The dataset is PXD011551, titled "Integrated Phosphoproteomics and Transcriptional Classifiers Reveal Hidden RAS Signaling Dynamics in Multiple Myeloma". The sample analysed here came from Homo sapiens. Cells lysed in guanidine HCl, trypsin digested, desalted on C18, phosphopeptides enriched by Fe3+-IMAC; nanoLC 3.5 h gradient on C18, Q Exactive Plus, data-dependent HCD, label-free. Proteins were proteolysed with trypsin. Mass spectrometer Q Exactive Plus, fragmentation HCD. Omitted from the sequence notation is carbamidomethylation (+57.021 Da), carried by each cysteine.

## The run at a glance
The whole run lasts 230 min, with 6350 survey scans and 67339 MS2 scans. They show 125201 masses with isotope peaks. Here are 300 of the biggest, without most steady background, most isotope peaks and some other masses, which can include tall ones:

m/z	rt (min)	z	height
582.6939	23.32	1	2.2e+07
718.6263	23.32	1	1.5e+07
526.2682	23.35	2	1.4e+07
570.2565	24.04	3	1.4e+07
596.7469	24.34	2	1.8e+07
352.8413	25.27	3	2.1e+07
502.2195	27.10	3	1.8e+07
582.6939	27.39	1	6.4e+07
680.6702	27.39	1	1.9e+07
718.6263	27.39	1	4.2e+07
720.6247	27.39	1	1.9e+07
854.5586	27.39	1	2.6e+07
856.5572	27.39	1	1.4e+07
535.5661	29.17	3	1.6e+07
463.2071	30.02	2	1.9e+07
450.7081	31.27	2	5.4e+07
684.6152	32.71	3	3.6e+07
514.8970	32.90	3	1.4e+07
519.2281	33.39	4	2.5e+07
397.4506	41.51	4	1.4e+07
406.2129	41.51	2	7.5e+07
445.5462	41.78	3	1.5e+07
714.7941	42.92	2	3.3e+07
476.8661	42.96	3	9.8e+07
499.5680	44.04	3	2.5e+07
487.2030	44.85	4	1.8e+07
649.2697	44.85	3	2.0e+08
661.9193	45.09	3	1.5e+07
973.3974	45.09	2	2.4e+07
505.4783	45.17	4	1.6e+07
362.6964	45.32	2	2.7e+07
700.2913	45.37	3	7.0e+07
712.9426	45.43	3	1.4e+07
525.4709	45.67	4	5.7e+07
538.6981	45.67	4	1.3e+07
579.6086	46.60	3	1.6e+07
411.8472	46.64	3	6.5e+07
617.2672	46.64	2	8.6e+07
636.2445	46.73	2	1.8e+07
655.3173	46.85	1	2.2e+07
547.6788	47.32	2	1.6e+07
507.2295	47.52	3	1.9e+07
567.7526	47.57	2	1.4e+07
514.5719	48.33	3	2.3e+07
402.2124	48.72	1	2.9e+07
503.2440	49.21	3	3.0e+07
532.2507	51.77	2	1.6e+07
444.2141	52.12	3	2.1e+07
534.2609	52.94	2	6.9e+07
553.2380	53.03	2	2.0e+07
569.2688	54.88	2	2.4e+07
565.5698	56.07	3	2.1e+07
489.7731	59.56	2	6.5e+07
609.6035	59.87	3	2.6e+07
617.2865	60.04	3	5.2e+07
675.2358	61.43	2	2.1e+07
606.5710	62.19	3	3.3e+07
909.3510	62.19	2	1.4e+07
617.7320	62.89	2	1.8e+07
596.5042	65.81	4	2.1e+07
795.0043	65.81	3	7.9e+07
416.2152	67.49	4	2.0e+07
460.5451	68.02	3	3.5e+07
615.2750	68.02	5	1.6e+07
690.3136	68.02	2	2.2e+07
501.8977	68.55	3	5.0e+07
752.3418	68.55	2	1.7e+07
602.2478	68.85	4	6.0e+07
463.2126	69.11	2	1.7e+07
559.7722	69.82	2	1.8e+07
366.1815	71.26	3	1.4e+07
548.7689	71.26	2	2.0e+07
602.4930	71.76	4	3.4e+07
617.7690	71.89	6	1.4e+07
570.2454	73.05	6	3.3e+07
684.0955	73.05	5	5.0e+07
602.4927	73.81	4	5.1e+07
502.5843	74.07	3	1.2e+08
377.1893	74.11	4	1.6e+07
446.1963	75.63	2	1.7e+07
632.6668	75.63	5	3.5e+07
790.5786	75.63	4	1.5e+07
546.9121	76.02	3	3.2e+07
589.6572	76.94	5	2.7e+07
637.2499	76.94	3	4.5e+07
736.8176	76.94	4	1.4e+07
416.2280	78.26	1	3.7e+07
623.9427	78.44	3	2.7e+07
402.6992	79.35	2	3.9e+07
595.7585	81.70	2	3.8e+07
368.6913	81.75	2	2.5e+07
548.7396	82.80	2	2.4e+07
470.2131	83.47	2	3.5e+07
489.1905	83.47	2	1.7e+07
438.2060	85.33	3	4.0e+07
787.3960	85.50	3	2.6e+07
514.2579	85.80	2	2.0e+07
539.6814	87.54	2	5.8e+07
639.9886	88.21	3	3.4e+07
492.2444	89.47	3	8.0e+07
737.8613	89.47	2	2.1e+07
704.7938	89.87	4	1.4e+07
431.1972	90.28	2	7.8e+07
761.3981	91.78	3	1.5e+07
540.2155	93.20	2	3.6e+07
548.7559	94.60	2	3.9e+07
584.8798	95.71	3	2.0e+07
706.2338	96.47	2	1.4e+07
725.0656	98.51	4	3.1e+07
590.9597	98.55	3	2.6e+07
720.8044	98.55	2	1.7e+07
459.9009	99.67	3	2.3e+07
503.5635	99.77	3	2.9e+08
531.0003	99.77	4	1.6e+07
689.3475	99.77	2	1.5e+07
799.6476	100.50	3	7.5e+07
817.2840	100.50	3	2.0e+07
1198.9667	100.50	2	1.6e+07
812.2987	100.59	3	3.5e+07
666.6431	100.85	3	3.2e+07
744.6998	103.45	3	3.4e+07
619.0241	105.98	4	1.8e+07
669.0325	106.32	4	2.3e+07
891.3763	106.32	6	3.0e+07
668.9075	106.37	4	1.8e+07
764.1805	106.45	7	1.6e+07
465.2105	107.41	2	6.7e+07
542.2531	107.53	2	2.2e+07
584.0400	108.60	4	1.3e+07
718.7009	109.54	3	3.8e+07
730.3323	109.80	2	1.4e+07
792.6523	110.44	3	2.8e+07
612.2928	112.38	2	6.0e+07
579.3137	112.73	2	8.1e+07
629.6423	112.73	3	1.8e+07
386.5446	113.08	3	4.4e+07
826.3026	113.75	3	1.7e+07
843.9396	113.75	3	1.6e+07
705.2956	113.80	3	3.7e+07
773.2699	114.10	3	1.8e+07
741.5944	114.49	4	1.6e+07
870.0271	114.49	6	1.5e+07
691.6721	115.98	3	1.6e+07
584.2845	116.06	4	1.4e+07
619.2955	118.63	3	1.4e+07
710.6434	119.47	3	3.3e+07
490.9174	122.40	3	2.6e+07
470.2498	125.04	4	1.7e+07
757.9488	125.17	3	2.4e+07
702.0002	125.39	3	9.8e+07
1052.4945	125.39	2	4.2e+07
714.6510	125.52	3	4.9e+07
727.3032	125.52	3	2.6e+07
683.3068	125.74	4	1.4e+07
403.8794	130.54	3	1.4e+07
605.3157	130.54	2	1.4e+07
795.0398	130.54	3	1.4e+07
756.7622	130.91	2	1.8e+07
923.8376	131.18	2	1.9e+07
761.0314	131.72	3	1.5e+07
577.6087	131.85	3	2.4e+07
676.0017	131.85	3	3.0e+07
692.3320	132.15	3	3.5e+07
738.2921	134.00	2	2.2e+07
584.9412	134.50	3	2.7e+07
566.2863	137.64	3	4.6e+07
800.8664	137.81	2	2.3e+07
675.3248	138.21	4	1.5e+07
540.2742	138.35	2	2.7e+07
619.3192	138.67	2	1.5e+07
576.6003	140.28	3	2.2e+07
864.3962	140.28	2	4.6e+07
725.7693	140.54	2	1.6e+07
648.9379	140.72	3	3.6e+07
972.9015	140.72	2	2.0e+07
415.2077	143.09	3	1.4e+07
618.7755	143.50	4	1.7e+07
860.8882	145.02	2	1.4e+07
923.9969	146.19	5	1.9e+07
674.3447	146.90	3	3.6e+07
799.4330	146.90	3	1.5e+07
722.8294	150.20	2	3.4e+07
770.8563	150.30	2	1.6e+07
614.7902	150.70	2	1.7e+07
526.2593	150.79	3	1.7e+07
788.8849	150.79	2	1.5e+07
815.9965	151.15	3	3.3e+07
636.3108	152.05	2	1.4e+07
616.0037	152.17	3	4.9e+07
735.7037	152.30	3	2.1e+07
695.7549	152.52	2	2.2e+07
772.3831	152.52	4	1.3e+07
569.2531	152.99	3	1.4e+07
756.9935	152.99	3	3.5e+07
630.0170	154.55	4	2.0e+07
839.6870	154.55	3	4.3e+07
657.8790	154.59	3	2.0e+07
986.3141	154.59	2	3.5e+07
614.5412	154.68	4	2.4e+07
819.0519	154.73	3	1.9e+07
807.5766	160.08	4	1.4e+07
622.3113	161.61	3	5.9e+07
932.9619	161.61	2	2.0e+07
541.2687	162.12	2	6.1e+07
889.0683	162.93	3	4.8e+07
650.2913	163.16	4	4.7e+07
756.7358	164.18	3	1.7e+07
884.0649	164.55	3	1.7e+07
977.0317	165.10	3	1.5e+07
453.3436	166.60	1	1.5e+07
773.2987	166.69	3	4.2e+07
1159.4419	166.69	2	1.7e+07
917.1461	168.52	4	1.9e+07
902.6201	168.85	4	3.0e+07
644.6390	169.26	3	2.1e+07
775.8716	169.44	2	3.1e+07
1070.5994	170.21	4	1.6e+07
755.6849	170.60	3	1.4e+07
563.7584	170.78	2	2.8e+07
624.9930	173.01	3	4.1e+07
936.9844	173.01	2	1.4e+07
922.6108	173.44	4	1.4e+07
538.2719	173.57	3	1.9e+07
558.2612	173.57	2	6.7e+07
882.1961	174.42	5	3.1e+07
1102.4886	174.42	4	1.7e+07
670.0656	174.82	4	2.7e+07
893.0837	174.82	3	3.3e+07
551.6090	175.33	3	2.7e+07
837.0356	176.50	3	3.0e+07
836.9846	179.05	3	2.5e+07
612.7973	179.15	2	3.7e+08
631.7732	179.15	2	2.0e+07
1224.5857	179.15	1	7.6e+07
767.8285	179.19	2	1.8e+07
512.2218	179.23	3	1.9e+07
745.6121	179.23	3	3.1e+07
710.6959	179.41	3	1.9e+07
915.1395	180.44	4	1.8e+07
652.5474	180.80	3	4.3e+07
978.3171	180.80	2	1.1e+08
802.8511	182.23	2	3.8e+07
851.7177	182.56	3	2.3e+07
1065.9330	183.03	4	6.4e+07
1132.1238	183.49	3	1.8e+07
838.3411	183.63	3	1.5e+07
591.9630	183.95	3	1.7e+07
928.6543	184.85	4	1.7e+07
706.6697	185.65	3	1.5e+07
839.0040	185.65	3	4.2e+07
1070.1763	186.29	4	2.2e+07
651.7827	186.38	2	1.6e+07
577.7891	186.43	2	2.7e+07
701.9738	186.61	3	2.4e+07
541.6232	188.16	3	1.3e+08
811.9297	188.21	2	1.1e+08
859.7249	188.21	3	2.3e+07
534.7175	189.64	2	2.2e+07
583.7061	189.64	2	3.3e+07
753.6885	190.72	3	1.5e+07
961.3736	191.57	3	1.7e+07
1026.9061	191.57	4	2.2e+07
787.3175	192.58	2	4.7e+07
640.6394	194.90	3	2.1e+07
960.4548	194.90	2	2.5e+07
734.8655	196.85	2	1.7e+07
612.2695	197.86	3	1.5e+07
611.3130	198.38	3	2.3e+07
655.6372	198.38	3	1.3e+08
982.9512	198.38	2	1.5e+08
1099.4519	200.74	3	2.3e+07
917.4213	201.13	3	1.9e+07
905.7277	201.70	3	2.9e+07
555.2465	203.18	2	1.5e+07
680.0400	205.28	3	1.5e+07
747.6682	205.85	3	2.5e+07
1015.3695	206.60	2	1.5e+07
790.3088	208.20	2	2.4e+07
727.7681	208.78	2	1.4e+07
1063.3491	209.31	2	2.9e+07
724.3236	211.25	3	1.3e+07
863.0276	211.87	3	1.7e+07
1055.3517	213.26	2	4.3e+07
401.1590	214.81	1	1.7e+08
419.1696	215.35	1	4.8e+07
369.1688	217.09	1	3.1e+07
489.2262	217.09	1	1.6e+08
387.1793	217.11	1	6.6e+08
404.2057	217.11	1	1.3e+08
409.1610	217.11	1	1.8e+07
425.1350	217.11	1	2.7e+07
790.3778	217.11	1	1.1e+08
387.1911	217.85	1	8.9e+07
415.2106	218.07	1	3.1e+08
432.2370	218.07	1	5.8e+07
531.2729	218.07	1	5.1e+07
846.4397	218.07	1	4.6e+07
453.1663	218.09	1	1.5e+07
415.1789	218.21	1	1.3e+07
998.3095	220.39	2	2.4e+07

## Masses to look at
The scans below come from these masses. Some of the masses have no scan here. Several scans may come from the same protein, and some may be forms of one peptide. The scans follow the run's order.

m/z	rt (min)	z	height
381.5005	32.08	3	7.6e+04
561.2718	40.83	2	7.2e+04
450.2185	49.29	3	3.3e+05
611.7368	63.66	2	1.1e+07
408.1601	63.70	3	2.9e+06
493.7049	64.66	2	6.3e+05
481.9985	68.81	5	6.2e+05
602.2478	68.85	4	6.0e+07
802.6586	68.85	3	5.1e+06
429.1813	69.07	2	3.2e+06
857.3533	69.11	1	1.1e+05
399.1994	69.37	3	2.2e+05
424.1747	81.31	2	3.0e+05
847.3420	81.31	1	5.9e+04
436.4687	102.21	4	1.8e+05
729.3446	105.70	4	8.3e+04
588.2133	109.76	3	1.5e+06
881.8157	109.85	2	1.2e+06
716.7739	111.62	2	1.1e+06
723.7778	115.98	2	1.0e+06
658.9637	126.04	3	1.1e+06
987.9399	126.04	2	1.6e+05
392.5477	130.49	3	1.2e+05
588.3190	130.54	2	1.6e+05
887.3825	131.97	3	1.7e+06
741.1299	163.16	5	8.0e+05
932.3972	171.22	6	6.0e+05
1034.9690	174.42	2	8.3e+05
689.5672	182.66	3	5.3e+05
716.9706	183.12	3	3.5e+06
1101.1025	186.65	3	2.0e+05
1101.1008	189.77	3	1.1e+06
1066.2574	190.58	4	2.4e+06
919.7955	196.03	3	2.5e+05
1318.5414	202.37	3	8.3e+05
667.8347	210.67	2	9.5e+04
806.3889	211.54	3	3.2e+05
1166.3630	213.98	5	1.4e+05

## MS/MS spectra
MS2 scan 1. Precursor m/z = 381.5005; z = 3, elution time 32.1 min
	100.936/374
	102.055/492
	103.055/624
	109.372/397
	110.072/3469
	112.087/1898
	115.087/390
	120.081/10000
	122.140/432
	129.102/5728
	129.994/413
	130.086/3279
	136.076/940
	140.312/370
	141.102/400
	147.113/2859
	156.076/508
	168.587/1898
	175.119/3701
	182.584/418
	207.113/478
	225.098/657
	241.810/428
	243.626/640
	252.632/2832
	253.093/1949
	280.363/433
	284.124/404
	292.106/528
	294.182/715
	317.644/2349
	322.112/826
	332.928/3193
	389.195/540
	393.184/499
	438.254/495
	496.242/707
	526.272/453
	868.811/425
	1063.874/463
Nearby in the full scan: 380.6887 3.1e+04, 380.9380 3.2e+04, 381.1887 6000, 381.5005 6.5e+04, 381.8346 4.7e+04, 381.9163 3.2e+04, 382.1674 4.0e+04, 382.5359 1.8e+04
Leading candidate: no reliable match

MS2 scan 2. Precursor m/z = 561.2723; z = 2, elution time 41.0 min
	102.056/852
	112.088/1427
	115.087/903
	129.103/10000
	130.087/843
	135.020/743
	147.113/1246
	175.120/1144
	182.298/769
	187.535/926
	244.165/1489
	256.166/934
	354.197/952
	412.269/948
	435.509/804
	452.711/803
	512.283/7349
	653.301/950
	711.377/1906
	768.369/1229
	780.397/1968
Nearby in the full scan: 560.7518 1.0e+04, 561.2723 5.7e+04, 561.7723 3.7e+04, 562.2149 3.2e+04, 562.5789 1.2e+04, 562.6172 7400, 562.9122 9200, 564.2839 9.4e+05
Leading candidate: AALRSPDS(ph)PK (0.95)
Interpreted peaks: 112.088 is R-17 immonium, 115.087 is a2, 129.103 is y1-18, 130.087 is y1-17, 147.113 is y1, 244.165 is y2, 256.166 is b3, 412.269 is b4, 512.283 is precursor-98^2, 711.377 is b7, 780.397 is b8-98

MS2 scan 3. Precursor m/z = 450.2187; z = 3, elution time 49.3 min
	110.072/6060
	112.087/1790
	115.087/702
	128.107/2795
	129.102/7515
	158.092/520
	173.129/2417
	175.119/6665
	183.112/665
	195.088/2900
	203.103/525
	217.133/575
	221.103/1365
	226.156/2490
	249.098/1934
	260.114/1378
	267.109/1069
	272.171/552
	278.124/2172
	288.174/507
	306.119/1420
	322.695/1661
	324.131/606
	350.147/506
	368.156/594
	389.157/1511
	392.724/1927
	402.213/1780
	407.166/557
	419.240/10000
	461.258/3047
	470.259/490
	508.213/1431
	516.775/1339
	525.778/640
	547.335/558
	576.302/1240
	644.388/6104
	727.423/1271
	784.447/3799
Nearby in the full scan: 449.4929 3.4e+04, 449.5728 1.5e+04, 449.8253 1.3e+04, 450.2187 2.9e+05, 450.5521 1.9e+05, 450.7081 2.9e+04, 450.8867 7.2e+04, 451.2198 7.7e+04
Leading candidate: VTEHGT(ph)PKPFR (0.99)
Interpreted peaks: 110.072 is H immonium, 112.087 is R-17 immonium, 158.092 is y1-17, 173.129 is a2, 175.119 is y1, 183.112 is b2-18, 195.088 is internal-HG, 226.156 is internal-PK, 249.098 is internal-EH-18, 267.109 is internal-EH, 306.119 is internal-EHG-18, 322.695 is y5^2, 324.131 is internal-EHG, 350.147 is internal-TEH-18, 368.156 is internal-TEH, 389.157 is internal-T(ph)PK-18, 392.724 is y7-98^2, 402.213 is y3-17, 407.166 is internal-T(ph)PK, 419.240 is y3, 461.258 is y8-98^2, 525.778 is y9-98^2, 547.335 is y4, 576.302 is y10-98^2, 644.388 is y5, 727.423 is y6-98, 784.447 is y7-98

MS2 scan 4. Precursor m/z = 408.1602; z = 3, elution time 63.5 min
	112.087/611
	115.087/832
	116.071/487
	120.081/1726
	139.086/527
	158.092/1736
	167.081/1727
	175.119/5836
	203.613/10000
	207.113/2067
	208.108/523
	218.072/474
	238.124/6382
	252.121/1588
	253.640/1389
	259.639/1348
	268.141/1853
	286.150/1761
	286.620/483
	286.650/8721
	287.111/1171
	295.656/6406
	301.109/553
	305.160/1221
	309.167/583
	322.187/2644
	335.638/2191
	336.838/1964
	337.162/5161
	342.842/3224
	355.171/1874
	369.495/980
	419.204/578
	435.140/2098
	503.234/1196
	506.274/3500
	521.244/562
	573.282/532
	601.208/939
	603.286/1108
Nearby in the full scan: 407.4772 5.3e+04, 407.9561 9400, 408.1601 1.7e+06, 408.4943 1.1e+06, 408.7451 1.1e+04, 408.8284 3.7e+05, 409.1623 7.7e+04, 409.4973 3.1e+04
Leading candidate: ERS(ph)PS(ph)PSFR (0.99)
Interpreted peaks: 112.087 is R-17 immonium, 120.081 is F immonium, 158.092 is y1-17, 175.119 is y1, 218.072 is b3-18^2, 253.640 is y4^2, 268.141 is b2-18, 286.150 is b2, 305.160 is y2-17, 322.187 is y2, 355.171 is b3-98, 435.140 is b3-18, 506.274 is y4

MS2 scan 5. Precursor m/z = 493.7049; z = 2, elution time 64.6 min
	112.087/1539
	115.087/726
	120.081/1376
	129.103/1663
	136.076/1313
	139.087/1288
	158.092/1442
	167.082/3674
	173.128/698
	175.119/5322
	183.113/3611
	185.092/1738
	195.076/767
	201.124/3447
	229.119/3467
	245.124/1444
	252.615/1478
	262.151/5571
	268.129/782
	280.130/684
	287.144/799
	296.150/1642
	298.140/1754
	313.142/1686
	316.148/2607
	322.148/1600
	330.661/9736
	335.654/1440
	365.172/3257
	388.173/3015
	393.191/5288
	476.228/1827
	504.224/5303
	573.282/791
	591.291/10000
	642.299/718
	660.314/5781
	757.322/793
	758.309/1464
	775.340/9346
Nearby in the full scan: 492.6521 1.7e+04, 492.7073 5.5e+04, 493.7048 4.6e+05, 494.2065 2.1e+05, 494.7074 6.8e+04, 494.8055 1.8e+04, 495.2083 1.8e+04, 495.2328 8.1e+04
Leading candidate: LDS(ph)PTMSR (0.99)
Interpreted peaks: 112.087 is R-17 immonium, 158.092 is y1-17, 175.119 is y1, 201.124 is a2, 229.119 is b2, 245.124 is y2-17, 262.151 is y2, 287.144 is y5-18^2, 296.150 is y5^2, 298.140 is b3-98, 330.661 is y6-98^2, 388.173 is y7-98^2, 393.191 is y3, 476.228 is y4-18, 573.282 is y5-18, 591.291 is y5, 660.314 is y6-98, 775.340 is y7-98

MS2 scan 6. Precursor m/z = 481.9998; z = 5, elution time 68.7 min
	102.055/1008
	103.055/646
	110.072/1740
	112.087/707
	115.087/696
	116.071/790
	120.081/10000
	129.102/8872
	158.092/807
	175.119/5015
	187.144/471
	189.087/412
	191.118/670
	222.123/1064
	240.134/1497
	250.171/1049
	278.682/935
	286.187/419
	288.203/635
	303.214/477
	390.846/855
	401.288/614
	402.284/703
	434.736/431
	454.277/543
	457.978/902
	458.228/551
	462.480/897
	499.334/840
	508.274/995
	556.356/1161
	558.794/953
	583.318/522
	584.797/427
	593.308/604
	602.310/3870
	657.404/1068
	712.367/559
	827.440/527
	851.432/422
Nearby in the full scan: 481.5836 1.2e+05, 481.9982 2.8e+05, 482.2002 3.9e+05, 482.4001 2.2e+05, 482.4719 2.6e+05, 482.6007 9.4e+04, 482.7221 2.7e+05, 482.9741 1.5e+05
Leading candidate: FAS(ph)DDEHDEHDENGATGPVKR (0.85); or other (0.15)
Interpreted peaks: 102.055 is E immonium, 110.072 is H immonium, 112.087 is R-17 immonium, 120.081 is F immonium, 158.092 is y1-17, 175.119 is y1, 191.118 is a2, 250.171 is y4^2, 278.682 is y5^2, 286.187 is y2-17, 303.214 is y2, 402.284 is y3, 499.334 is y4, 556.356 is y5, 657.404 is y6

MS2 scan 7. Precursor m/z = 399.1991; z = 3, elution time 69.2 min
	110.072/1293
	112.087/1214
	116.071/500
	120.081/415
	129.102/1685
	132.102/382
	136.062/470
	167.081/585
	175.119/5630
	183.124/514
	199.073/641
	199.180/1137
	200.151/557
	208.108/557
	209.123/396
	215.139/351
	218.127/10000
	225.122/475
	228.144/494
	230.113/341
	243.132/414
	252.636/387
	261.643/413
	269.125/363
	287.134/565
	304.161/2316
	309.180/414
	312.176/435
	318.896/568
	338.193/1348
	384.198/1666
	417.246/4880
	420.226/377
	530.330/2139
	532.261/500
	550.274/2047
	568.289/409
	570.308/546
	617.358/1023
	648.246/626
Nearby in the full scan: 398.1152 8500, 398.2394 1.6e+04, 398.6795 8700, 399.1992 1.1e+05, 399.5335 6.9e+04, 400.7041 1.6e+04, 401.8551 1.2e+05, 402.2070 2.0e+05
Leading candidate: RASS(ph)PSLIER (0.60); or RAS(ph)SPSLIER (0.35)
The peaks do not settle the modification site.
Interpreted peaks for the leading candidate: 112.087 is R-17 immonium, 175.119 is y1, 200.151 is a2, 209.123 is y3^2, 215.139 is internal-IE-28, 225.122 is internal-IE-18, 228.144 is b2, 243.132 is internal-IE, 287.134 is y2-17, 304.161 is y2, 309.180 is y5^2, 384.198 is b4-98, 417.246 is y3, 530.330 is y4, 568.289 is b6-98, 617.358 is y5, 648.246 is b6-18

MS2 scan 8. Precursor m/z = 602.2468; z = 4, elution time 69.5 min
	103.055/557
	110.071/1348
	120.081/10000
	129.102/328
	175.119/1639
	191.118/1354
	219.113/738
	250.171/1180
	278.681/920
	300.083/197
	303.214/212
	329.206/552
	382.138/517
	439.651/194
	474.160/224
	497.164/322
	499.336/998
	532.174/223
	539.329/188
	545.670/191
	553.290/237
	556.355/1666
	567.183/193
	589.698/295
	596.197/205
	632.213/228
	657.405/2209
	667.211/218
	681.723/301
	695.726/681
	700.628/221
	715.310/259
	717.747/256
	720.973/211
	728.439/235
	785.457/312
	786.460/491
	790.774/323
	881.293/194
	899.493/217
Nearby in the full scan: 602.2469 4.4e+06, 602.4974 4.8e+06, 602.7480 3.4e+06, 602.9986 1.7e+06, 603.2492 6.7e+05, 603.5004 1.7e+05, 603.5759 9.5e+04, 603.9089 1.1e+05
Same neutral mass as scan 6, in a different charge state. The peaks in common include scan 6's y1, y2, y4, y4^2, y5, y5^2 and y6.
Leading candidate: FAS(ph)DDEHDEHDENGATGPVKR (0.99)
Interpreted peaks: 110.071 is H immonium, 120.081 is F immonium, 175.119 is y1, 191.118 is a2, 219.113 is b2, 250.171 is y4^2, 278.681 is y5^2, 303.214 is y2, 329.206 is y6^2, 382.138 is internal-DEH, 497.164 is internal-DDEH, 499.336 is y4, 539.329 is y5-17, 556.355 is y5, 657.405 is y6, 728.439 is y7, 785.457 is y8, 790.774 is b14-98^2

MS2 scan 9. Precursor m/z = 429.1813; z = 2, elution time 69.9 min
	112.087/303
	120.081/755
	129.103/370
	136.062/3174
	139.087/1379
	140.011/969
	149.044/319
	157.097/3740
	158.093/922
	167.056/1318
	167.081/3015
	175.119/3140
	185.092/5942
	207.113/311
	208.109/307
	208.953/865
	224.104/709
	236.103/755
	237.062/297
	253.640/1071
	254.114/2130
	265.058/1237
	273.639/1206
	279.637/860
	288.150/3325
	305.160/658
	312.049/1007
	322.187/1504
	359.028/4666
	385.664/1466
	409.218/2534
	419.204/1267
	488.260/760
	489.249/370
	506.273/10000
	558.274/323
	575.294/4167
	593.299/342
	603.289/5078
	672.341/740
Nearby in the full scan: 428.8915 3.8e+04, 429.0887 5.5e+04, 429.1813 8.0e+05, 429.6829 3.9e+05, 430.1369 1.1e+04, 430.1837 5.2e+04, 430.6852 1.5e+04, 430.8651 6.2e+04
Against scan 4, the neutral mass is about 365.11 Da lighter. Shared peaks include that scan's y1, y2, y4 and y4^2.
Leading candidate: SPS(ph)PSFR (0.99)
Interpreted peaks: 112.087 is R-17 immonium, 120.081 is F immonium, 157.097 is a2, 158.093 is y1-17, 167.081 is b2-18, 175.119 is y1, 185.092 is b2, 237.062 is internal-PS(ph)-28, 253.640 is y4^2, 254.114 is b3-98, 265.058 is internal-PS(ph), 288.150 is y5-98^2, 305.160 is y2-17, 322.187 is y2, 385.664 is y6^2, 409.218 is y3, 488.260 is y4-18, 489.249 is y4-17, 506.273 is y4, 575.294 is y5-98, 672.341 is y6-98

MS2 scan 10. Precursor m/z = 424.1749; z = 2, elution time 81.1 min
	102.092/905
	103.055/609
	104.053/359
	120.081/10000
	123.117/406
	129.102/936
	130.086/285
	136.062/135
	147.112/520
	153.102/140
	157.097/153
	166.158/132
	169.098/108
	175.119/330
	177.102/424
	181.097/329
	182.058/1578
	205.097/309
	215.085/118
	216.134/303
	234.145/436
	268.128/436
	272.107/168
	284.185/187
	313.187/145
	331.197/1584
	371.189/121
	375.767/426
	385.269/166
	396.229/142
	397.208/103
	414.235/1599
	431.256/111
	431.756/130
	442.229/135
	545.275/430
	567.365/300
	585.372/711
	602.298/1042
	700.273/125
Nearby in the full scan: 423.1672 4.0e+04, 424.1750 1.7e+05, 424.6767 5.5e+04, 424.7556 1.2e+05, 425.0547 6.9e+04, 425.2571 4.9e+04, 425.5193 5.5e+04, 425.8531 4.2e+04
Leading candidate: FGMT(ph)PSK (0.99)
Interpreted peaks: 104.053 is M immonium, 120.081 is F immonium, 129.102 is y1-18, 130.086 is y1-17, 147.112 is y1, 177.102 is a2, 205.097 is b2, 216.134 is y2-18, 234.145 is y2, 313.187 is y3-18, 331.197 is y3, 414.235 is y4-98, 545.275 is y5-98, 602.298 is y6-98, 700.273 is y6

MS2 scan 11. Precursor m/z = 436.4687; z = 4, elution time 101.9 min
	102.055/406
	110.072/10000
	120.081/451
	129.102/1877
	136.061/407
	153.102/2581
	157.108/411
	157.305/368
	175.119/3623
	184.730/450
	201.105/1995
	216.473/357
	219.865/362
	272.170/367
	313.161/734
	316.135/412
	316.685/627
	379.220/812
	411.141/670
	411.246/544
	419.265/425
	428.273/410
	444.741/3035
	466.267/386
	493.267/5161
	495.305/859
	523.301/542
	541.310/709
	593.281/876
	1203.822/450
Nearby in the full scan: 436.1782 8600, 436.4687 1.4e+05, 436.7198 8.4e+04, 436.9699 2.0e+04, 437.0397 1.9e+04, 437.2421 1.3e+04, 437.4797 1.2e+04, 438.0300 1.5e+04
Leading candidate: SRS(ph)PLHPMSEIPRR (0.70); or S(ph)RSPLHPMSEIPRR (0.25)
The peaks do not settle the modification site.
Interpreted peaks for the leading candidate: 102.055 is E immonium, 110.072 is H immonium, 157.108 is y1-18, 175.119 is y1, 313.161 is b3-98, 316.135 is internal-PMS, 379.220 is y6^2, 411.141 is b3, 411.246 is y3-17, 428.273 is y3, 444.741 is y7^2, 493.267 is y8^2, 523.301 is b5-98

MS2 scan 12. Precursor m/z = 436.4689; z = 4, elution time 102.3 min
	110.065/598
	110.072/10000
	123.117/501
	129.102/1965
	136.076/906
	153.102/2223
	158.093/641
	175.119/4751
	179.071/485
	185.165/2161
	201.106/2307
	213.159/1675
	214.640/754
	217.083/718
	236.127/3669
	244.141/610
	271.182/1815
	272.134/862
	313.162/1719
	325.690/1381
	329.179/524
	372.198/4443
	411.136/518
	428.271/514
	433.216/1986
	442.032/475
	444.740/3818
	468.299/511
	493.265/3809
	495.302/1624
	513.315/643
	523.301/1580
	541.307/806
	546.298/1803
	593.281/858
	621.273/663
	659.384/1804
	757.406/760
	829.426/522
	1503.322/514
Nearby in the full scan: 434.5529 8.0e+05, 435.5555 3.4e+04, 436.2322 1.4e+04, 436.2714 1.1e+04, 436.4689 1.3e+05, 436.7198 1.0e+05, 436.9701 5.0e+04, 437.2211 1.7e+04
Leading candidate: SRS(ph)PLHPMSEIPRR (0.95)
Interpreted peaks: 110.072 is H immonium, 158.093 is y1-17, 175.119 is y1, 214.640 is y3^2, 217.083 is internal-SE, 244.141 is b2, 271.182 is y4^2, 313.162 is b3-98, 329.179 is y8^3, 411.136 is b3, 428.271 is y3, 444.740 is y7^2, 493.265 is y8^2, 523.301 is b5-98, 593.281 is a5, 621.273 is b5, 757.406 is b7-98

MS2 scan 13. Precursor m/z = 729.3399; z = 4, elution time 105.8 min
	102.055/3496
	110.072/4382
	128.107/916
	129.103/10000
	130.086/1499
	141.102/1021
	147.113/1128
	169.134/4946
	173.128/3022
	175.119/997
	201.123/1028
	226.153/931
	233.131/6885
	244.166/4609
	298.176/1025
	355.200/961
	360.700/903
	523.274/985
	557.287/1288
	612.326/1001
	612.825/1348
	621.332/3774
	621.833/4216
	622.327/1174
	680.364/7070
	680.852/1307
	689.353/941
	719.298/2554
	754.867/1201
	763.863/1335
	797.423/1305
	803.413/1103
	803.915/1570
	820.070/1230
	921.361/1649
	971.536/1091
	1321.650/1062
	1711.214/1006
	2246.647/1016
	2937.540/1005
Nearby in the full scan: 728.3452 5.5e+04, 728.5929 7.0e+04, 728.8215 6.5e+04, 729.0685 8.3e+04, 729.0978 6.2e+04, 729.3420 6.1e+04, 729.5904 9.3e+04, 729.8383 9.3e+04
Leading candidate: VTQQEKT(ph)PPPRPSPLEAGSDGCEEPK (0.45); or VTQQEKTPPPRPS(ph)PLEAGSDGCEEPK (0.45)
The peaks do not settle the modification site.
Interpreted peaks for the leading candidate: 102.055 is E immonium, 129.103 is y1-18, 130.086 is y1-17, 147.113 is y1, 173.128 is a2, 201.123 is b2, 226.153 is y2-18, 244.166 is y2, 298.176 is internal-SPL, 355.200 is y3-18, 719.298 is y6, 754.867 is b13-18^2, 763.863 is b13^2, 797.423 is b7-98, 921.361 is y8

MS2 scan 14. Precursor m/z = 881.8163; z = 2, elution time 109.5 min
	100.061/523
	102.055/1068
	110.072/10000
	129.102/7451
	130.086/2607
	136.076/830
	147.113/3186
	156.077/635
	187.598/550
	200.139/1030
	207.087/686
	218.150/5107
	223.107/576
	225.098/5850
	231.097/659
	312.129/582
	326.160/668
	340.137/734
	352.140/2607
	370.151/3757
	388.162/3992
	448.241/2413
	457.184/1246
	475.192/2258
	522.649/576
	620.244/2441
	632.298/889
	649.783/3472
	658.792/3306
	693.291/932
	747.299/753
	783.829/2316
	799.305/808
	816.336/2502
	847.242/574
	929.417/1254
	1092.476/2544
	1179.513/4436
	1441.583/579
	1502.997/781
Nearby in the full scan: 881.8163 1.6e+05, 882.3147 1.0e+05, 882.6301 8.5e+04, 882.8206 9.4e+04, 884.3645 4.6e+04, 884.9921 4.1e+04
Leading candidate: YSHSYLS(ph)DS(ph)DTEAK (0.80); or other (0.20)
Interpreted peaks: 102.055 is E immonium, 110.072 is H immonium, 129.102 is y1-18, 130.086 is y1-17, 136.076 is Y immonium, 147.113 is y1, 200.139 is y2-18, 207.087 is internal-SH-18, 218.150 is y2, 223.107 is a2, 225.098 is internal-SH, 231.097 is internal-TE, 312.129 is internal-SHS, 370.151 is b3-18, 388.162 is b3, 448.241 is y4, 457.184 is b4-18, 475.192 is b4, 620.244 is b5-18

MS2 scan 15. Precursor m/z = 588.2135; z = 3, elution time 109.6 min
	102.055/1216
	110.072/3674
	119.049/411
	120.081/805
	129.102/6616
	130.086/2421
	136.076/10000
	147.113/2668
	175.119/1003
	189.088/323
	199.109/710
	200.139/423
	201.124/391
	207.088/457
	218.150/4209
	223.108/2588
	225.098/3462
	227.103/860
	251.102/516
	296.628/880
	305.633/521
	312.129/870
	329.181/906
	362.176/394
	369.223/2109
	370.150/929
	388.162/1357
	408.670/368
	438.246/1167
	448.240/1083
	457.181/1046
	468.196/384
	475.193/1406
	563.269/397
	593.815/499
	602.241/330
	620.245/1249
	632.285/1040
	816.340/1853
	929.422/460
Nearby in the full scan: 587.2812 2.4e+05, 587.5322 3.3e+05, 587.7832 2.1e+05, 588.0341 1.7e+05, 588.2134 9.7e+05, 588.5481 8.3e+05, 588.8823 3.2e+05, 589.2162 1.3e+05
Leading candidate: YSHSYLS(ph)DS(ph)DTEAK (0.90)
Interpreted peaks: 102.055 is E immonium, 110.072 is H immonium, 129.102 is y1-18, 130.086 is y1-17, 136.076 is Y immonium, 147.113 is y1, 200.139 is y2-18, 201.124 is y2-17, 207.088 is internal-SH-18, 218.150 is y2, 223.108 is a2, 225.098 is internal-SH, 251.102 is b2, 312.129 is internal-SHS, 329.181 is y3-18, 370.150 is b3-18, 388.162 is b3, 448.240 is y4, 457.181 is b4-18, 468.196 is b8-98^2, 475.193 is b4, 563.269 is y5, 620.245 is b5-18, 632.285 is y6-98

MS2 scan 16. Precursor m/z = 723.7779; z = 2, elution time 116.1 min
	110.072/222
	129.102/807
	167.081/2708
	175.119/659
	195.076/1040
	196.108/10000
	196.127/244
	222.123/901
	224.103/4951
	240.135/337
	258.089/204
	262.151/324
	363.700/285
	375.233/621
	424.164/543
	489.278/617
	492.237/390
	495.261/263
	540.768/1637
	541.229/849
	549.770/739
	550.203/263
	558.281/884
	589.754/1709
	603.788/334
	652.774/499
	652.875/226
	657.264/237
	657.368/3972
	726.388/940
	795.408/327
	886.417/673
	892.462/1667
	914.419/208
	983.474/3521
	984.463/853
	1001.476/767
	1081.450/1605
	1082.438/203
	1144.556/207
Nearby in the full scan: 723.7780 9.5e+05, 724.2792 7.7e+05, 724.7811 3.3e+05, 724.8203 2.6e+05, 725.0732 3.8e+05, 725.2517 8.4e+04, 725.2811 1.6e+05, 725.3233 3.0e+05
Leading candidate: TS(ph)PPCS(ph)PANLSR (0.80); or T(ph)SPPCS(ph)PANLSR (0.20)
The peaks do not settle the modification site.
Interpreted peaks for the leading candidate: 175.119 is y1, 262.151 is y2, 363.700 is y7-98^2, 375.233 is y3, 489.278 is y4, 492.237 is y9-98^2, 540.768 is y10-98^2, 541.229 is y9^2, 589.754 is y10^2, 657.368 is y6, 726.388 is y7-98, 886.417 is y8-98, 983.474 is y9-98, 1081.450 is y9

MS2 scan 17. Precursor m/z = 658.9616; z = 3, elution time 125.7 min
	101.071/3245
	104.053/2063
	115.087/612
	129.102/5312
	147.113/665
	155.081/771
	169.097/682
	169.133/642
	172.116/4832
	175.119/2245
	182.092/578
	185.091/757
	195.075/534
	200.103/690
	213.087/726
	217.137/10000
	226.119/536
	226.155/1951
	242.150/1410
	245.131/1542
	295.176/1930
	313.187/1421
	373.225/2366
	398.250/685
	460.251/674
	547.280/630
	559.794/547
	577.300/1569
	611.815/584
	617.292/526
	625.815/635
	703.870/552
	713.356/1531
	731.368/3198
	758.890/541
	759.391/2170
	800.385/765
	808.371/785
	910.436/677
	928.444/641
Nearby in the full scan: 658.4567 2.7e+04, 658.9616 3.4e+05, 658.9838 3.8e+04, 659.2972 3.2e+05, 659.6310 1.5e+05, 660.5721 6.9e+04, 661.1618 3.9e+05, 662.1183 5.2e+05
Leading candidate: MLQAIS(ph)PKQS(ph)PSSSPTR (0.98)
Interpreted peaks: 101.071 is Q immonium, 104.053 is M immonium, 175.119 is y1, 185.091 is internal-PS, 200.103 is internal-QA, 217.137 is a2, 226.155 is internal-PK, 242.150 is internal-LQ, 245.131 is b2, 313.187 is internal-LQA, 460.251 is y4, 547.280 is y5, 577.300 is y11-98^2, 617.292 is y6-17, 713.356 is y7-18, 731.368 is y7, 800.385 is y8-98, 928.444 is y9-98

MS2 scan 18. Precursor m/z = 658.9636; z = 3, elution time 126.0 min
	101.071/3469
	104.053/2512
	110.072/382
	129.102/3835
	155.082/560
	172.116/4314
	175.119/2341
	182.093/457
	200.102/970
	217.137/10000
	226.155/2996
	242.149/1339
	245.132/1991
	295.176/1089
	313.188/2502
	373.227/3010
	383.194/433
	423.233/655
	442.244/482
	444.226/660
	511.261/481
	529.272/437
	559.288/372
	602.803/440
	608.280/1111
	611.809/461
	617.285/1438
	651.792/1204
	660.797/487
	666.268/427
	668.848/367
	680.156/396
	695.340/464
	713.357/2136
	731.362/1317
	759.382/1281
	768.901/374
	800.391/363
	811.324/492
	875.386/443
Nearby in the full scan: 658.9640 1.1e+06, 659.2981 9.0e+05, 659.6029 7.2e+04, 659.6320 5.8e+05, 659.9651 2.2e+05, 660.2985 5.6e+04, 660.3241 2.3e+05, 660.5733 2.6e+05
Leading candidate: MLQAISPKQS(ph)PSSS(ph)PTR (0.80); or MLQAISPKQS(ph)PSSSPT(ph)R (0.10)
The peaks do not settle the modification site.
Interpreted peaks for the leading candidate: 101.071 is Q immonium, 104.053 is M immonium, 175.119 is y1, 200.102 is internal-QA, 217.137 is a2, 226.155 is internal-PK, 242.149 is internal-LQ, 245.132 is b2, 313.188 is internal-LQA, 373.227 is y3, 442.244 is y4-98, 444.226 is b4, 529.272 is y5-98, 617.285 is y11-98^2, 660.797 is y12-98^2, 666.268 is y11^2, 713.357 is y7-98, 811.324 is y7

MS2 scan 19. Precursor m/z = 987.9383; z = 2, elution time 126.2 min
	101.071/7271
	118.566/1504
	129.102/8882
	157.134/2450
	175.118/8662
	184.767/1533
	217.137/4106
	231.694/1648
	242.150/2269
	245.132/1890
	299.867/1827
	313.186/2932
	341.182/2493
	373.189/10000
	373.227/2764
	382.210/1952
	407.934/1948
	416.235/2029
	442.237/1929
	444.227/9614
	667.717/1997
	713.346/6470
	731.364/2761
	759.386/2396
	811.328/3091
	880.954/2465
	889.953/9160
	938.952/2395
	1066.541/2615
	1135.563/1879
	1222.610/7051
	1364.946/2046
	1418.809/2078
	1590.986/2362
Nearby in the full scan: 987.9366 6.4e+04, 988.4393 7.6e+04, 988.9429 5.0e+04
Leading candidate: MLQAISPKQS(ph)PSSS(ph)PTR (0.35); or MLQAISPKQS(ph)PSSSPT(ph)R (0.30); or MLQAISPKQS(ph)PSS(ph)SPTR (0.10); or MLQAISPKQS(ph)PS(ph)SSPTR (0.05); or other (0.20)
The peaks do not settle the modification site.
Interpreted peaks for the leading candidate: 101.071 is Q immonium, 175.118 is y1, 217.137 is a2, 242.150 is internal-LQ, 245.132 is b2, 313.186 is internal-LQA, 373.189 is b3, 416.235 is a4, 442.237 is y4-98, 444.227 is b4, 713.346 is y7-98, 811.328 is y7, 938.952 is precursor-98^2

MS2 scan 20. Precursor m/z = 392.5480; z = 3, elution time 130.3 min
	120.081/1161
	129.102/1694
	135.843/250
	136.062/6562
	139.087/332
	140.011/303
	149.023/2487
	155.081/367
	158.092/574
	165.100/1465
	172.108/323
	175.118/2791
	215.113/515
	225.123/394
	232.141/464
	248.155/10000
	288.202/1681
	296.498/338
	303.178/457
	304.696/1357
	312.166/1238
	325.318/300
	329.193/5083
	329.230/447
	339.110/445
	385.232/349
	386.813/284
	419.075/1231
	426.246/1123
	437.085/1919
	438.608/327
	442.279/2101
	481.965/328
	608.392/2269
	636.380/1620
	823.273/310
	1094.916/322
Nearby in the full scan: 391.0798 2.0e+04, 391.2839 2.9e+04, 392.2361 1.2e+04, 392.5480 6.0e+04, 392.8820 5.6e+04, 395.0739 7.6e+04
Leading candidate: RSLS(ph)PILPGR (0.85); or RS(ph)LSPILPGR (0.10)
The peaks do not settle the modification site.
Interpreted peaks for the leading candidate: 158.092 is y1-17, 165.100 is y3^2, 175.118 is y1, 215.113 is y2-17, 232.141 is y2, 312.166 is y3-17, 329.193 is y3, 329.230 is a3, 426.246 is b4-98, 442.279 is y4, 636.380 is b6-98

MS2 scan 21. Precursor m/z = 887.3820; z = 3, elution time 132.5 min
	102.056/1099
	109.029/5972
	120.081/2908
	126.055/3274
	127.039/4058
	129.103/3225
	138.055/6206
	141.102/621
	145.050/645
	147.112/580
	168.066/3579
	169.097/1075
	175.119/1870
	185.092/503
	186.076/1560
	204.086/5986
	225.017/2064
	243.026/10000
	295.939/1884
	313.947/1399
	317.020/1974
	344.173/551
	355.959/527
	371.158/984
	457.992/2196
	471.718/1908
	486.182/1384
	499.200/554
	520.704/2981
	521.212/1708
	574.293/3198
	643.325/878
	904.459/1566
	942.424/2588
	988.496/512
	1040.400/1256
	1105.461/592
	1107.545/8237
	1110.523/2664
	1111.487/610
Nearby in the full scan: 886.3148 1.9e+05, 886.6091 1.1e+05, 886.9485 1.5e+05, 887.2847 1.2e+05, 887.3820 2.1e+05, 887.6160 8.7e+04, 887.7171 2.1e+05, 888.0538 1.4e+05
Leading candidate: SKETSSPGTDDVFTPAPSDS(ph)PSSQR (0.85); or other (0.15)
Interpreted peaks: 102.056 is E immonium, 120.081 is F immonium, 175.119 is y1, 371.158 is internal-PGTD, 471.718 is y9-98^2, 486.182 is internal-PGTDD, 520.704 is y9^2, 574.293 is y5, 942.424 is y9-98, 1040.400 is y9, 1105.461 is b11, 1110.523 is y11-98

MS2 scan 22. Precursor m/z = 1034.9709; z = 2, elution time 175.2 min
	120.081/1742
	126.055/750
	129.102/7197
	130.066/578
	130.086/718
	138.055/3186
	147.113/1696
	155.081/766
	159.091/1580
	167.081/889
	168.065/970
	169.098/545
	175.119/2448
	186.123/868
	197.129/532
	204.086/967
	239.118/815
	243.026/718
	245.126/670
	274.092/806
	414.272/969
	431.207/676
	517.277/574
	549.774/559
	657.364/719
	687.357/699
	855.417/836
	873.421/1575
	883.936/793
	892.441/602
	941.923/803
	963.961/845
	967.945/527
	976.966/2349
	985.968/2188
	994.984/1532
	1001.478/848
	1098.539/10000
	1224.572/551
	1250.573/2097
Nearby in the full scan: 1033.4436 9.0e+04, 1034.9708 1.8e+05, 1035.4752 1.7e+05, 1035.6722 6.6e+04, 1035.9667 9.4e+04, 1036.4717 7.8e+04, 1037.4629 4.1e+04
Leading candidate: WPFSGKTS(ph)PPCSPANLSR (0.85); or other (0.15)
Interpreted peaks: 120.081 is F immonium, 159.091 is W immonium, 169.098 is internal-PA, 175.119 is y1, 186.123 is internal-GK, 245.126 is y2-17, 431.207 is b3, 517.277 is internal-PFSGK, 549.774 is y10^2, 657.364 is y6, 855.417 is b16-98^2, 873.421 is b8-98, 941.923 is y17^2, 985.968 is precursor-98^2, 1001.478 is y9, 1098.539 is y10

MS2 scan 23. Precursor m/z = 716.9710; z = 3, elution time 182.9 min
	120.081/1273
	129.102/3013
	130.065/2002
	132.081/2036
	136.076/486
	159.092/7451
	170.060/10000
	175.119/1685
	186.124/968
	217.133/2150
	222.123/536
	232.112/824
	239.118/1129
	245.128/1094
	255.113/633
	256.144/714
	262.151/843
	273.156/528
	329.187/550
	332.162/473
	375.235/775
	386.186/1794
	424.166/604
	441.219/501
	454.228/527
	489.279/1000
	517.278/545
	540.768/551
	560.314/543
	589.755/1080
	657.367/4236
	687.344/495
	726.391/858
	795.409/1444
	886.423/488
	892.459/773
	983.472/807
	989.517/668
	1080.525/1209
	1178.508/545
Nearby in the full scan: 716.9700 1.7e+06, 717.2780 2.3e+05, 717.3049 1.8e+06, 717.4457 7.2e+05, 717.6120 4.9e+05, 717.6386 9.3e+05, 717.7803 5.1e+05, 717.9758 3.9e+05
Against scan 22, this peptide measures about 79.96 Da heavier. Shared peaks include that scan's y1 and y6. Shifted by that mass, divided by the ion's charge: scan 22's y10 to 1178.508, y10^2 to 589.755.
Leading candidate: WPFSGKTS(ph)PPCS(ph)PANLSR (0.70); or WPFS(ph)GKTSPPCS(ph)PANLSR (0.25); or WPFSGKT(ph)SPPCS(ph)PANLSR (0.05)
The peaks do not settle the modification site.
Interpreted peaks for the leading candidate: 120.081 is F immonium, 159.092 is W immonium, 175.119 is y1, 186.124 is internal-GK, 217.133 is internal-PF-28, 245.128 is internal-PF, 256.144 is a2, 262.151 is y2, 273.156 is internal-SGK, 329.187 is y6^2, 332.162 is internal-PFS, 375.235 is y3, 489.279 is y4, 517.278 is internal-PFSGK, 540.768 is y10-98^2, 560.314 is y5, 589.755 is y10^2, 657.367 is y6, 726.391 is y7-98, 886.423 is y8-98, 983.472 is y9-98, 1080.525 is y10-98, 1178.508 is y10

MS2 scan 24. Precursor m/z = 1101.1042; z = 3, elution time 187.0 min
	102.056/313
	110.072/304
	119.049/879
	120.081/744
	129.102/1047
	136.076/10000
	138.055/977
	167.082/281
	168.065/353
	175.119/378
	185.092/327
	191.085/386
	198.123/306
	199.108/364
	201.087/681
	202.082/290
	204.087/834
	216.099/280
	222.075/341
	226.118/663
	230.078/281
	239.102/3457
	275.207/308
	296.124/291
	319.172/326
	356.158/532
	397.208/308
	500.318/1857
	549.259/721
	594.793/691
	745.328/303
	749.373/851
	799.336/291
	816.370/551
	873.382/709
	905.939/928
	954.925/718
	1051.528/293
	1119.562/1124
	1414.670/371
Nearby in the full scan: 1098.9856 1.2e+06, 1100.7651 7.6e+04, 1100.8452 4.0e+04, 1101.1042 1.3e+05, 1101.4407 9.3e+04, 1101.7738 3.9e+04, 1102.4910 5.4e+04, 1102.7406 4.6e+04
Leading candidate: FPSGNQGGAGPSQGSGGGTGGS(ph)VYTEDNDDDLYG with an M+1 precursor (0.15); or FPSGNQGGAGPS(ph)QGSGGGTGGSVYTEDNDDDLYG with an M+1 precursor (0.10); or FPSGNQGGAGPSQGS(ph)GGGTGGSVYTEDNDDDLYG with an M+1 precursor (0.10); or FPSGNQGGAGPSQGSGGGTGGSVYT(ph)EDNDDDLYG with an M+1 precursor (0.10); or other (0.55)
The peaks do not settle the modification site.
Interpreted peaks for the leading candidate: 102.056 is E immonium, 120.081 is F immonium, 136.076 is Y immonium, 167.082 is internal-PS-18, 185.092 is internal-PS, 202.082 is internal-GSG, 216.099 is internal-SQ, 226.118 is internal-AGP, 230.078 is internal-DN, 239.102 is y2, 356.158 is internal-PSGN, 745.328 is b8, 799.336 is b9-17, 816.370 is b9, 873.382 is b10

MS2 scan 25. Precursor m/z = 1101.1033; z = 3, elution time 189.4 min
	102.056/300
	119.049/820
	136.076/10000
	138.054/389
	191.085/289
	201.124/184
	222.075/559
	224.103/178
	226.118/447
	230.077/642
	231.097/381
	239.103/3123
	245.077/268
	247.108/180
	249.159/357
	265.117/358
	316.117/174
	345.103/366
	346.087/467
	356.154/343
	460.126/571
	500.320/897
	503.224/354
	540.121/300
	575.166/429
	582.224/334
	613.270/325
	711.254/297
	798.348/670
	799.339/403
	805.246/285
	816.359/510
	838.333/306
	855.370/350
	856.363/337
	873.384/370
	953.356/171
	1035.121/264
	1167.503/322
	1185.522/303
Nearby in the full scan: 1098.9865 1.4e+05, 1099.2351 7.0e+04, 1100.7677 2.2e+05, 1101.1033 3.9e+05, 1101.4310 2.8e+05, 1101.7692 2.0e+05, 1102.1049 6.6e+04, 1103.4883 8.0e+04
Leading candidate: FPSGNQGGAGPSQGSGGGTGGS(ph)VYTEDNDDDLYG with an M+1 precursor (0.15); or FPSGNQGGAGPSQGS(ph)GGGTGGSVYTEDNDDDLYG with an M+1 precursor (0.15); or FPSGNQGGAGPSQGSGGGTGGSVY(ph)TEDNDDDLYG with an M+1 precursor (0.10); or FPSGNQGGAGPSQGSGGGTGGSVYT(ph)EDNDDDLYG with an M+1 precursor (0.10); or other (0.50)
The peaks do not settle the modification site.
Interpreted peaks for the leading candidate: 102.056 is E immonium, 136.076 is Y immonium, 226.118 is internal-AGP, 230.077 is internal-DN, 231.097 is internal-TE, 239.103 is y2, 245.077 is internal-ED, 247.108 is internal-YT-18, 265.117 is internal-YT, 345.103 is internal-DND, 346.087 is internal-DDD, 356.154 is internal-PSGN, 503.224 is b5, 613.270 is b6-18, 798.348 is b9-18, 799.339 is b9-17, 816.359 is b9, 855.370 is b10-18, 856.363 is b10-17, 873.384 is b10, 1185.522 is b13

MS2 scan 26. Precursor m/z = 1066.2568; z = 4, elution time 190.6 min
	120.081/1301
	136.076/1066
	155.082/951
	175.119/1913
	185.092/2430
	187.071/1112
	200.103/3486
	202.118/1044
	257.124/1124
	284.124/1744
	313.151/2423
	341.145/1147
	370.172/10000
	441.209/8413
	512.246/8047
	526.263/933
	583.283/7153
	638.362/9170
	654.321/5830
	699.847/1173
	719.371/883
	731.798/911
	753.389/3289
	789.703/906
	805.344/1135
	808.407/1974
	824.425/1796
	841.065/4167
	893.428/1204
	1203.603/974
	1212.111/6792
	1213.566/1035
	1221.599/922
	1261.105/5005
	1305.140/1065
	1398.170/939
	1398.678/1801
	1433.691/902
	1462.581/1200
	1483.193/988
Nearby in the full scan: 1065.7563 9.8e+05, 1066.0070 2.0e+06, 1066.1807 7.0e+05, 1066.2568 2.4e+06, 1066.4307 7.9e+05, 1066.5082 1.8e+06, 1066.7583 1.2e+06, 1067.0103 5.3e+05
Leading candidate: QPAPFSDEIEVDFSKPYVRVTMEEASRGT(ph)PCERPVR with an M+2 precursor (0.20); or QPAPFSDEIEVDFSKPYVRVTMEEAS(ph)RGTPCERPVR with an M+2 precursor (0.15); or QPAPFSDEIEVDFSKPY(ph)VRVTMEEASRGTPCERPVR with an M+2 precursor (0.10); or QPAPFSDEIEVDFS(ph)KPYVRVTMEEASRGTPCERPVR with an M+2 precursor (0.05); or other (0.50)
The peaks do not settle the modification site.
Interpreted peaks for the leading candidate: 120.081 is F immonium, 136.076 is Y immonium, 175.119 is y1, 638.362 is y5-18, 1203.603 is b21^2, 1213.566 is b11, 1398.170 is b24^2, 1398.678 is b24^2 isotope, 1433.691 is b25^2

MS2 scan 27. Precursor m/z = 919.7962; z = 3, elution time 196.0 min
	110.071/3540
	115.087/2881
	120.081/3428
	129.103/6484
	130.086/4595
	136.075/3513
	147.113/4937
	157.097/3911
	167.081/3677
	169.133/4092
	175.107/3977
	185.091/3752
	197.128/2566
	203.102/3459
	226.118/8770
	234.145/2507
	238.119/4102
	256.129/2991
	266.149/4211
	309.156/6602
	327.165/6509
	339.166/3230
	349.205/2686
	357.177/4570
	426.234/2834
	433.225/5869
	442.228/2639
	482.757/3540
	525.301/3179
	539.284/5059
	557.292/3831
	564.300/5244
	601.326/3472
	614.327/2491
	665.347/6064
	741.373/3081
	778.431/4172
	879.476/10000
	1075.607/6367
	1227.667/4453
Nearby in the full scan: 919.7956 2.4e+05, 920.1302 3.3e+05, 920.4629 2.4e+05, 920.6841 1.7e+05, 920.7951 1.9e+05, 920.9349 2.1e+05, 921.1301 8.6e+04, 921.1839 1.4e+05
Leading candidate: TTPSATSLPQTVVMTS(ph)PVTLTSQTTK (0.50); or TTPSATS(ph)LPQTVVMTSPVTLTSQTTK (0.10); or TTPSATSLPQTVVMT(ph)SPVTLTSQTTK (0.10); or TT(ph)PSATSLPQTVVMTSPVTLTSQTTK (0.05); or other (0.25)
The peaks do not settle the modification site.
Interpreted peaks for the leading candidate: 129.103 is y1-18, 130.086 is y1-17, 147.113 is y1, 175.107 is y3^2, 185.091 is b2-18, 203.102 is b2, 238.119 is internal-PSA-18, 256.129 is internal-PSA, 309.156 is internal-PQT-18, 327.165 is internal-PQT, 349.205 is y3, 357.177 is internal-TPSA, 426.234 is internal-SLPQ, 525.301 is internal-PQTVV, 557.292 is internal-PSATSL, 564.300 is y5, 665.347 is y6, 741.373 is b8-18, 778.431 is y7, 879.476 is y8, 1075.607 is y10

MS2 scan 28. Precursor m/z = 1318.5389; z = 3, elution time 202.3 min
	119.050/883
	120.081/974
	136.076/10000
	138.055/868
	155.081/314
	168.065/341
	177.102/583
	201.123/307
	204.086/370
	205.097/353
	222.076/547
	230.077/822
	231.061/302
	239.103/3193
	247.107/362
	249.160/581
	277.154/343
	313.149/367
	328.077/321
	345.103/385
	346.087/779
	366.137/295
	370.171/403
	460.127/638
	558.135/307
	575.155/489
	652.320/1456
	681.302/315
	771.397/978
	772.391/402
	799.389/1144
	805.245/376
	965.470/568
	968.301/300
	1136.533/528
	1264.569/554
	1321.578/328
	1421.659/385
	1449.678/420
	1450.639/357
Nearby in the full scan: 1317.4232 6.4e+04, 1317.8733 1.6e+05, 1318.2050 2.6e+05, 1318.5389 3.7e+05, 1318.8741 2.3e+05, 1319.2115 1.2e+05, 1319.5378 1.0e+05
Leading candidate: GFGSFRFPS(ph)GNQGGAGPSQGSGGGTGGSVYTEDNDDDLYG with an M+2 precursor (0.40); or GFGSFRFPS(ph)GNQGGAGPSQGSGGGTGGSVYTEDN(deam)DDDLYG with an M+1 precursor (0.10); or other (0.50)
A deamidated peptide is hard to tell from a heavier isotope of the unmodified one.
Interpreted peaks for the leading candidate: 120.081 is F immonium, 136.076 is Y immonium, 155.081 is internal-GP, 177.102 is a2, 205.097 is b2, 230.077 is internal-DN, 231.061 is internal-DD, 239.103 is y2, 249.160 is internal-LY-28, 277.154 is internal-LY, 313.149 is internal-PSQ, 345.103 is internal-DND, 346.087 is internal-DDD, 370.171 is internal-GPSQ, 652.320 is b6, 771.397 is a7, 799.389 is b7, 965.470 is b9-98, 1136.533 is b11-98, 1264.569 is b12-98, 1449.678 is b15-98

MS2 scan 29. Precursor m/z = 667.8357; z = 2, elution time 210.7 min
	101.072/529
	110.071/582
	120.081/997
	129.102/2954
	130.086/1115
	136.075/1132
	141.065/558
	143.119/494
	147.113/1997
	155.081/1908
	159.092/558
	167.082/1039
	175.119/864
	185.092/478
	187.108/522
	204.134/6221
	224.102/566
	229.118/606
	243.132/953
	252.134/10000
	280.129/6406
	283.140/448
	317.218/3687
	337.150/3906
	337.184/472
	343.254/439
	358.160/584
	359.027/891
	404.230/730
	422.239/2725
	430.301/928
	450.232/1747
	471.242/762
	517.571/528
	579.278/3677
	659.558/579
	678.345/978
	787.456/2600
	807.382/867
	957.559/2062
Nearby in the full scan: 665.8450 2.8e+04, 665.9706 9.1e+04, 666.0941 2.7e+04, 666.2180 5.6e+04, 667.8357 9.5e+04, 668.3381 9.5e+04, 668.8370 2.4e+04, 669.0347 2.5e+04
Leading candidate: (ac)-AS(ph)PGIEVELLGK (0.99)
Interpreted peaks: 129.102 is y1-18, 130.086 is y1-17, 147.113 is y1, 155.081 is internal-PG, 187.108 is y2-17, 204.134 is y2, 229.118 is internal-EV, 243.132 is internal-IE, 280.129 is b3-98, 317.218 is y3, 337.150 is b4-98, 358.160 is internal-EVE, 430.301 is y4, 450.232 is b5-98, 471.242 is internal-IEVE, 579.278 is b6-98, 678.345 is b7-98, 787.456 is y7, 807.382 is b8-98, 957.559 is y9

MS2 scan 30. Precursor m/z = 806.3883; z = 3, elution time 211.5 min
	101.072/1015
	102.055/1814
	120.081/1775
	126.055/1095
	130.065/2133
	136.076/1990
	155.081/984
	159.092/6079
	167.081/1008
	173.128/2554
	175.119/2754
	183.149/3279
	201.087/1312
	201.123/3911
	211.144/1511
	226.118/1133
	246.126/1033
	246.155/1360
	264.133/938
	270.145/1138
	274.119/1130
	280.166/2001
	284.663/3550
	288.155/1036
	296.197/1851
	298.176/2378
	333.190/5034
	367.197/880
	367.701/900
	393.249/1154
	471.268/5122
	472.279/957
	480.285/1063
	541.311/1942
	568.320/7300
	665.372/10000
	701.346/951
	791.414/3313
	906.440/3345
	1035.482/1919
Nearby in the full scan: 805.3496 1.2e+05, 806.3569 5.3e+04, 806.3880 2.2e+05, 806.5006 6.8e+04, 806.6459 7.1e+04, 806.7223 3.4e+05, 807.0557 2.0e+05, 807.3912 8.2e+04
Leading candidate: LSLSPISLAESWEDGS(ph)PPPQAR (0.90)
Interpreted peaks: 101.072 is Q immonium, 102.055 is E immonium, 159.092 is W immonium, 173.128 is a2, 175.119 is y1, 183.149 is internal-PI-28, 201.087 is internal-AE, 201.123 is b2, 211.144 is internal-PI, 226.118 is internal-PQ, 246.155 is y2, 270.145 is internal-SLS-18, 274.119 is internal-SW, 280.166 is internal-LSP-18, 284.663 is y5^2, 288.155 is internal-SLS, 296.197 is b3-18, 298.176 is internal-LSP, 333.190 is y6^2, 367.701 is y7-98^2, 471.268 is y4, 480.285 is b5-18, 568.320 is y5, 665.372 is y6, 791.414 is y8-98, 906.440 is y9-98, 1035.482 is y10-98

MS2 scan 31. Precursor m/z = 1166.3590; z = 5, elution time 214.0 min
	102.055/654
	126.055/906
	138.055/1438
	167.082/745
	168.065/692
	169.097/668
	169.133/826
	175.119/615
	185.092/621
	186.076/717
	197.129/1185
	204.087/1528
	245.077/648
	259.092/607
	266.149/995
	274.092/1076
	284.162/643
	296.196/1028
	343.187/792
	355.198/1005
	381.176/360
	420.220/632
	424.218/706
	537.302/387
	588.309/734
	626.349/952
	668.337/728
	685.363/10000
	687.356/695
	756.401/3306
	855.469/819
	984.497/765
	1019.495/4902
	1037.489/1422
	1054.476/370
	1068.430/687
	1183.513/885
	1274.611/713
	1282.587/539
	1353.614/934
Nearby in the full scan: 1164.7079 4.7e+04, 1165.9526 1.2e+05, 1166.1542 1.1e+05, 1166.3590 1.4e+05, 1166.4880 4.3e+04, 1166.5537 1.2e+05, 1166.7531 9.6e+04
Leading candidate: unassigned

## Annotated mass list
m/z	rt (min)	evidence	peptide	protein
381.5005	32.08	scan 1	unassigned	-
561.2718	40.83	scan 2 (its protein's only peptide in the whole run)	AALRSPDS(ph)PK	E2F3 (rests on one peptide)
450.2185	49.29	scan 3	VTEHGT(ph)PKPFR	ARHGEF12
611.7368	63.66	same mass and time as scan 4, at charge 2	ERS(ph)PS(ph)PSFR	PCYT1A
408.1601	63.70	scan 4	ERS(ph)PS(ph)PSFR	PCYT1A
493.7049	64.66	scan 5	LDS(ph)PTMSR	SLC9A1
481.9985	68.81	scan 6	FAS(ph)DDEHDEHDENGATGPVKR	SSB
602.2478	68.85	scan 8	FAS(ph)DDEHDEHDENGATGPVKR	SSB
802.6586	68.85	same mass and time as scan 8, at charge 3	FAS(ph)DDEHDEHDENGATGPVKR	SSB
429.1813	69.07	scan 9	SPS(ph)PSFR	PCYT1A
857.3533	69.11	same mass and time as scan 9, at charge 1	SPS(ph)PSFR	PCYT1A
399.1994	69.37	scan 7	RASS(ph)PSLIER (site uncertain)	C1orf226
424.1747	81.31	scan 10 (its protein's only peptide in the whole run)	FGMT(ph)PSK	VCP (rests on one peptide)
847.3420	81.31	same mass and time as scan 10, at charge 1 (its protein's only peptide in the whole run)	FGMT(ph)PSK	VCP (rests on one peptide)
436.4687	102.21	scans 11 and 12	SRS(ph)PLHPMSEIPRR	RLIM
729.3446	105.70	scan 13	VTQQEKT(ph)PPPRPSPLEAGSDGCEEPK (site uncertain)	SPINDOC
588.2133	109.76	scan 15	YSHSYLS(ph)DS(ph)DTEAK	MYO18A
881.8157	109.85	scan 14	YSHSYLS(ph)DS(ph)DTEAK (uncertain)	MYO18A, if the peptide is right
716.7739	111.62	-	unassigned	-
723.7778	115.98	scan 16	TS(ph)PPCS(ph)PANLSR (site uncertain)	PCYT1A
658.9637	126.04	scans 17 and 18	MLQAIS(ph)PKQS(ph)PSSSPTR	PCYT1A
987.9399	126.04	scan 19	MLQAISPKQS(ph)PSSS(ph)PTR (only a guess)	PCYT1A, if the peptide is right
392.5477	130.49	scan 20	RSLS(ph)PILPGR (site uncertain)	ARHGEF18
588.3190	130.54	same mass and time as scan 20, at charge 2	RSLS(ph)PILPGR (site uncertain)	ARHGEF18
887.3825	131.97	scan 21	SKETSSPGTDDVFTPAPSDS(ph)PSSQR	SLC9A1
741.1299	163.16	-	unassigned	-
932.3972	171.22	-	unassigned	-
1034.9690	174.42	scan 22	WPFSGKTS(ph)PPCSPANLSR	PCYT1A
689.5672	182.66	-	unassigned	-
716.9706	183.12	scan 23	WPFSGKTS(ph)PPCS(ph)PANLSR (site uncertain)	PCYT1A
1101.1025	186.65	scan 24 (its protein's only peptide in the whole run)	FPSGNQGGAGPSQGSGGGTGGS(ph)VYTEDNDDDLYG with an M+1 precursor (only a guess)	VCP, if the peptide is right (rests on one peptide)
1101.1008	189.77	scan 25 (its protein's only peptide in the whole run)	FPSGNQGGAGPSQGSGGGTGGS(ph)VYTEDNDDDLYG with an M+1 precursor (only a guess)	VCP, if the peptide is right (rests on one peptide)
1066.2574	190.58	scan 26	QPAPFSDEIEVDFSKPYVRVTMEEASRGT(ph)PCERPVR with an M+2 precursor (only a guess)	PCYT1A, if the peptide is right
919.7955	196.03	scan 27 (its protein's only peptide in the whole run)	TTPSATSLPQTVVMTS(ph)PVTLTSQTTK (uncertain)	ATF1, if the peptide is right (rests on one peptide)
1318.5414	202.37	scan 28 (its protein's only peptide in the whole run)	GFGSFRFPS(ph)GNQGGAGPSQGSGGGTGGSVYTEDNDDDLYG with an M+2 precursor (only a guess)	VCP, if the peptide is right (rests on one peptide)
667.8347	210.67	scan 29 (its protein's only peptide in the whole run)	(ac)-AS(ph)PGIEVELLGK	URGCP (rests on one peptide)
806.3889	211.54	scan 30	LSLSPISLAESWEDGS(ph)PPPQAR	C1orf226
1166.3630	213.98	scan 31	unassigned	-

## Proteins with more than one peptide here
- Scans 4, 9, 16, 17, 18, 22 and 23: 5 peptides of Choline-phosphate cytidylyltransferase A (PCYT1A, P49585). These scans cover residues 310-353 of its 367 residues. Scans 19 and 26 may belong here too.
- Scans 5 and 21: 2 peptides of Sodium/hydrogen exchanger 1 (SLC9A1, P19634). These scans cover residues 691-698 and 766-790 of its 815 residues.
- Scans 7 and 30: 2 peptides of Uncharacterized protein C1orf226 (C1orf226, A1L170). These scans cover residues 220-229 and 234-255 of its 272 residues.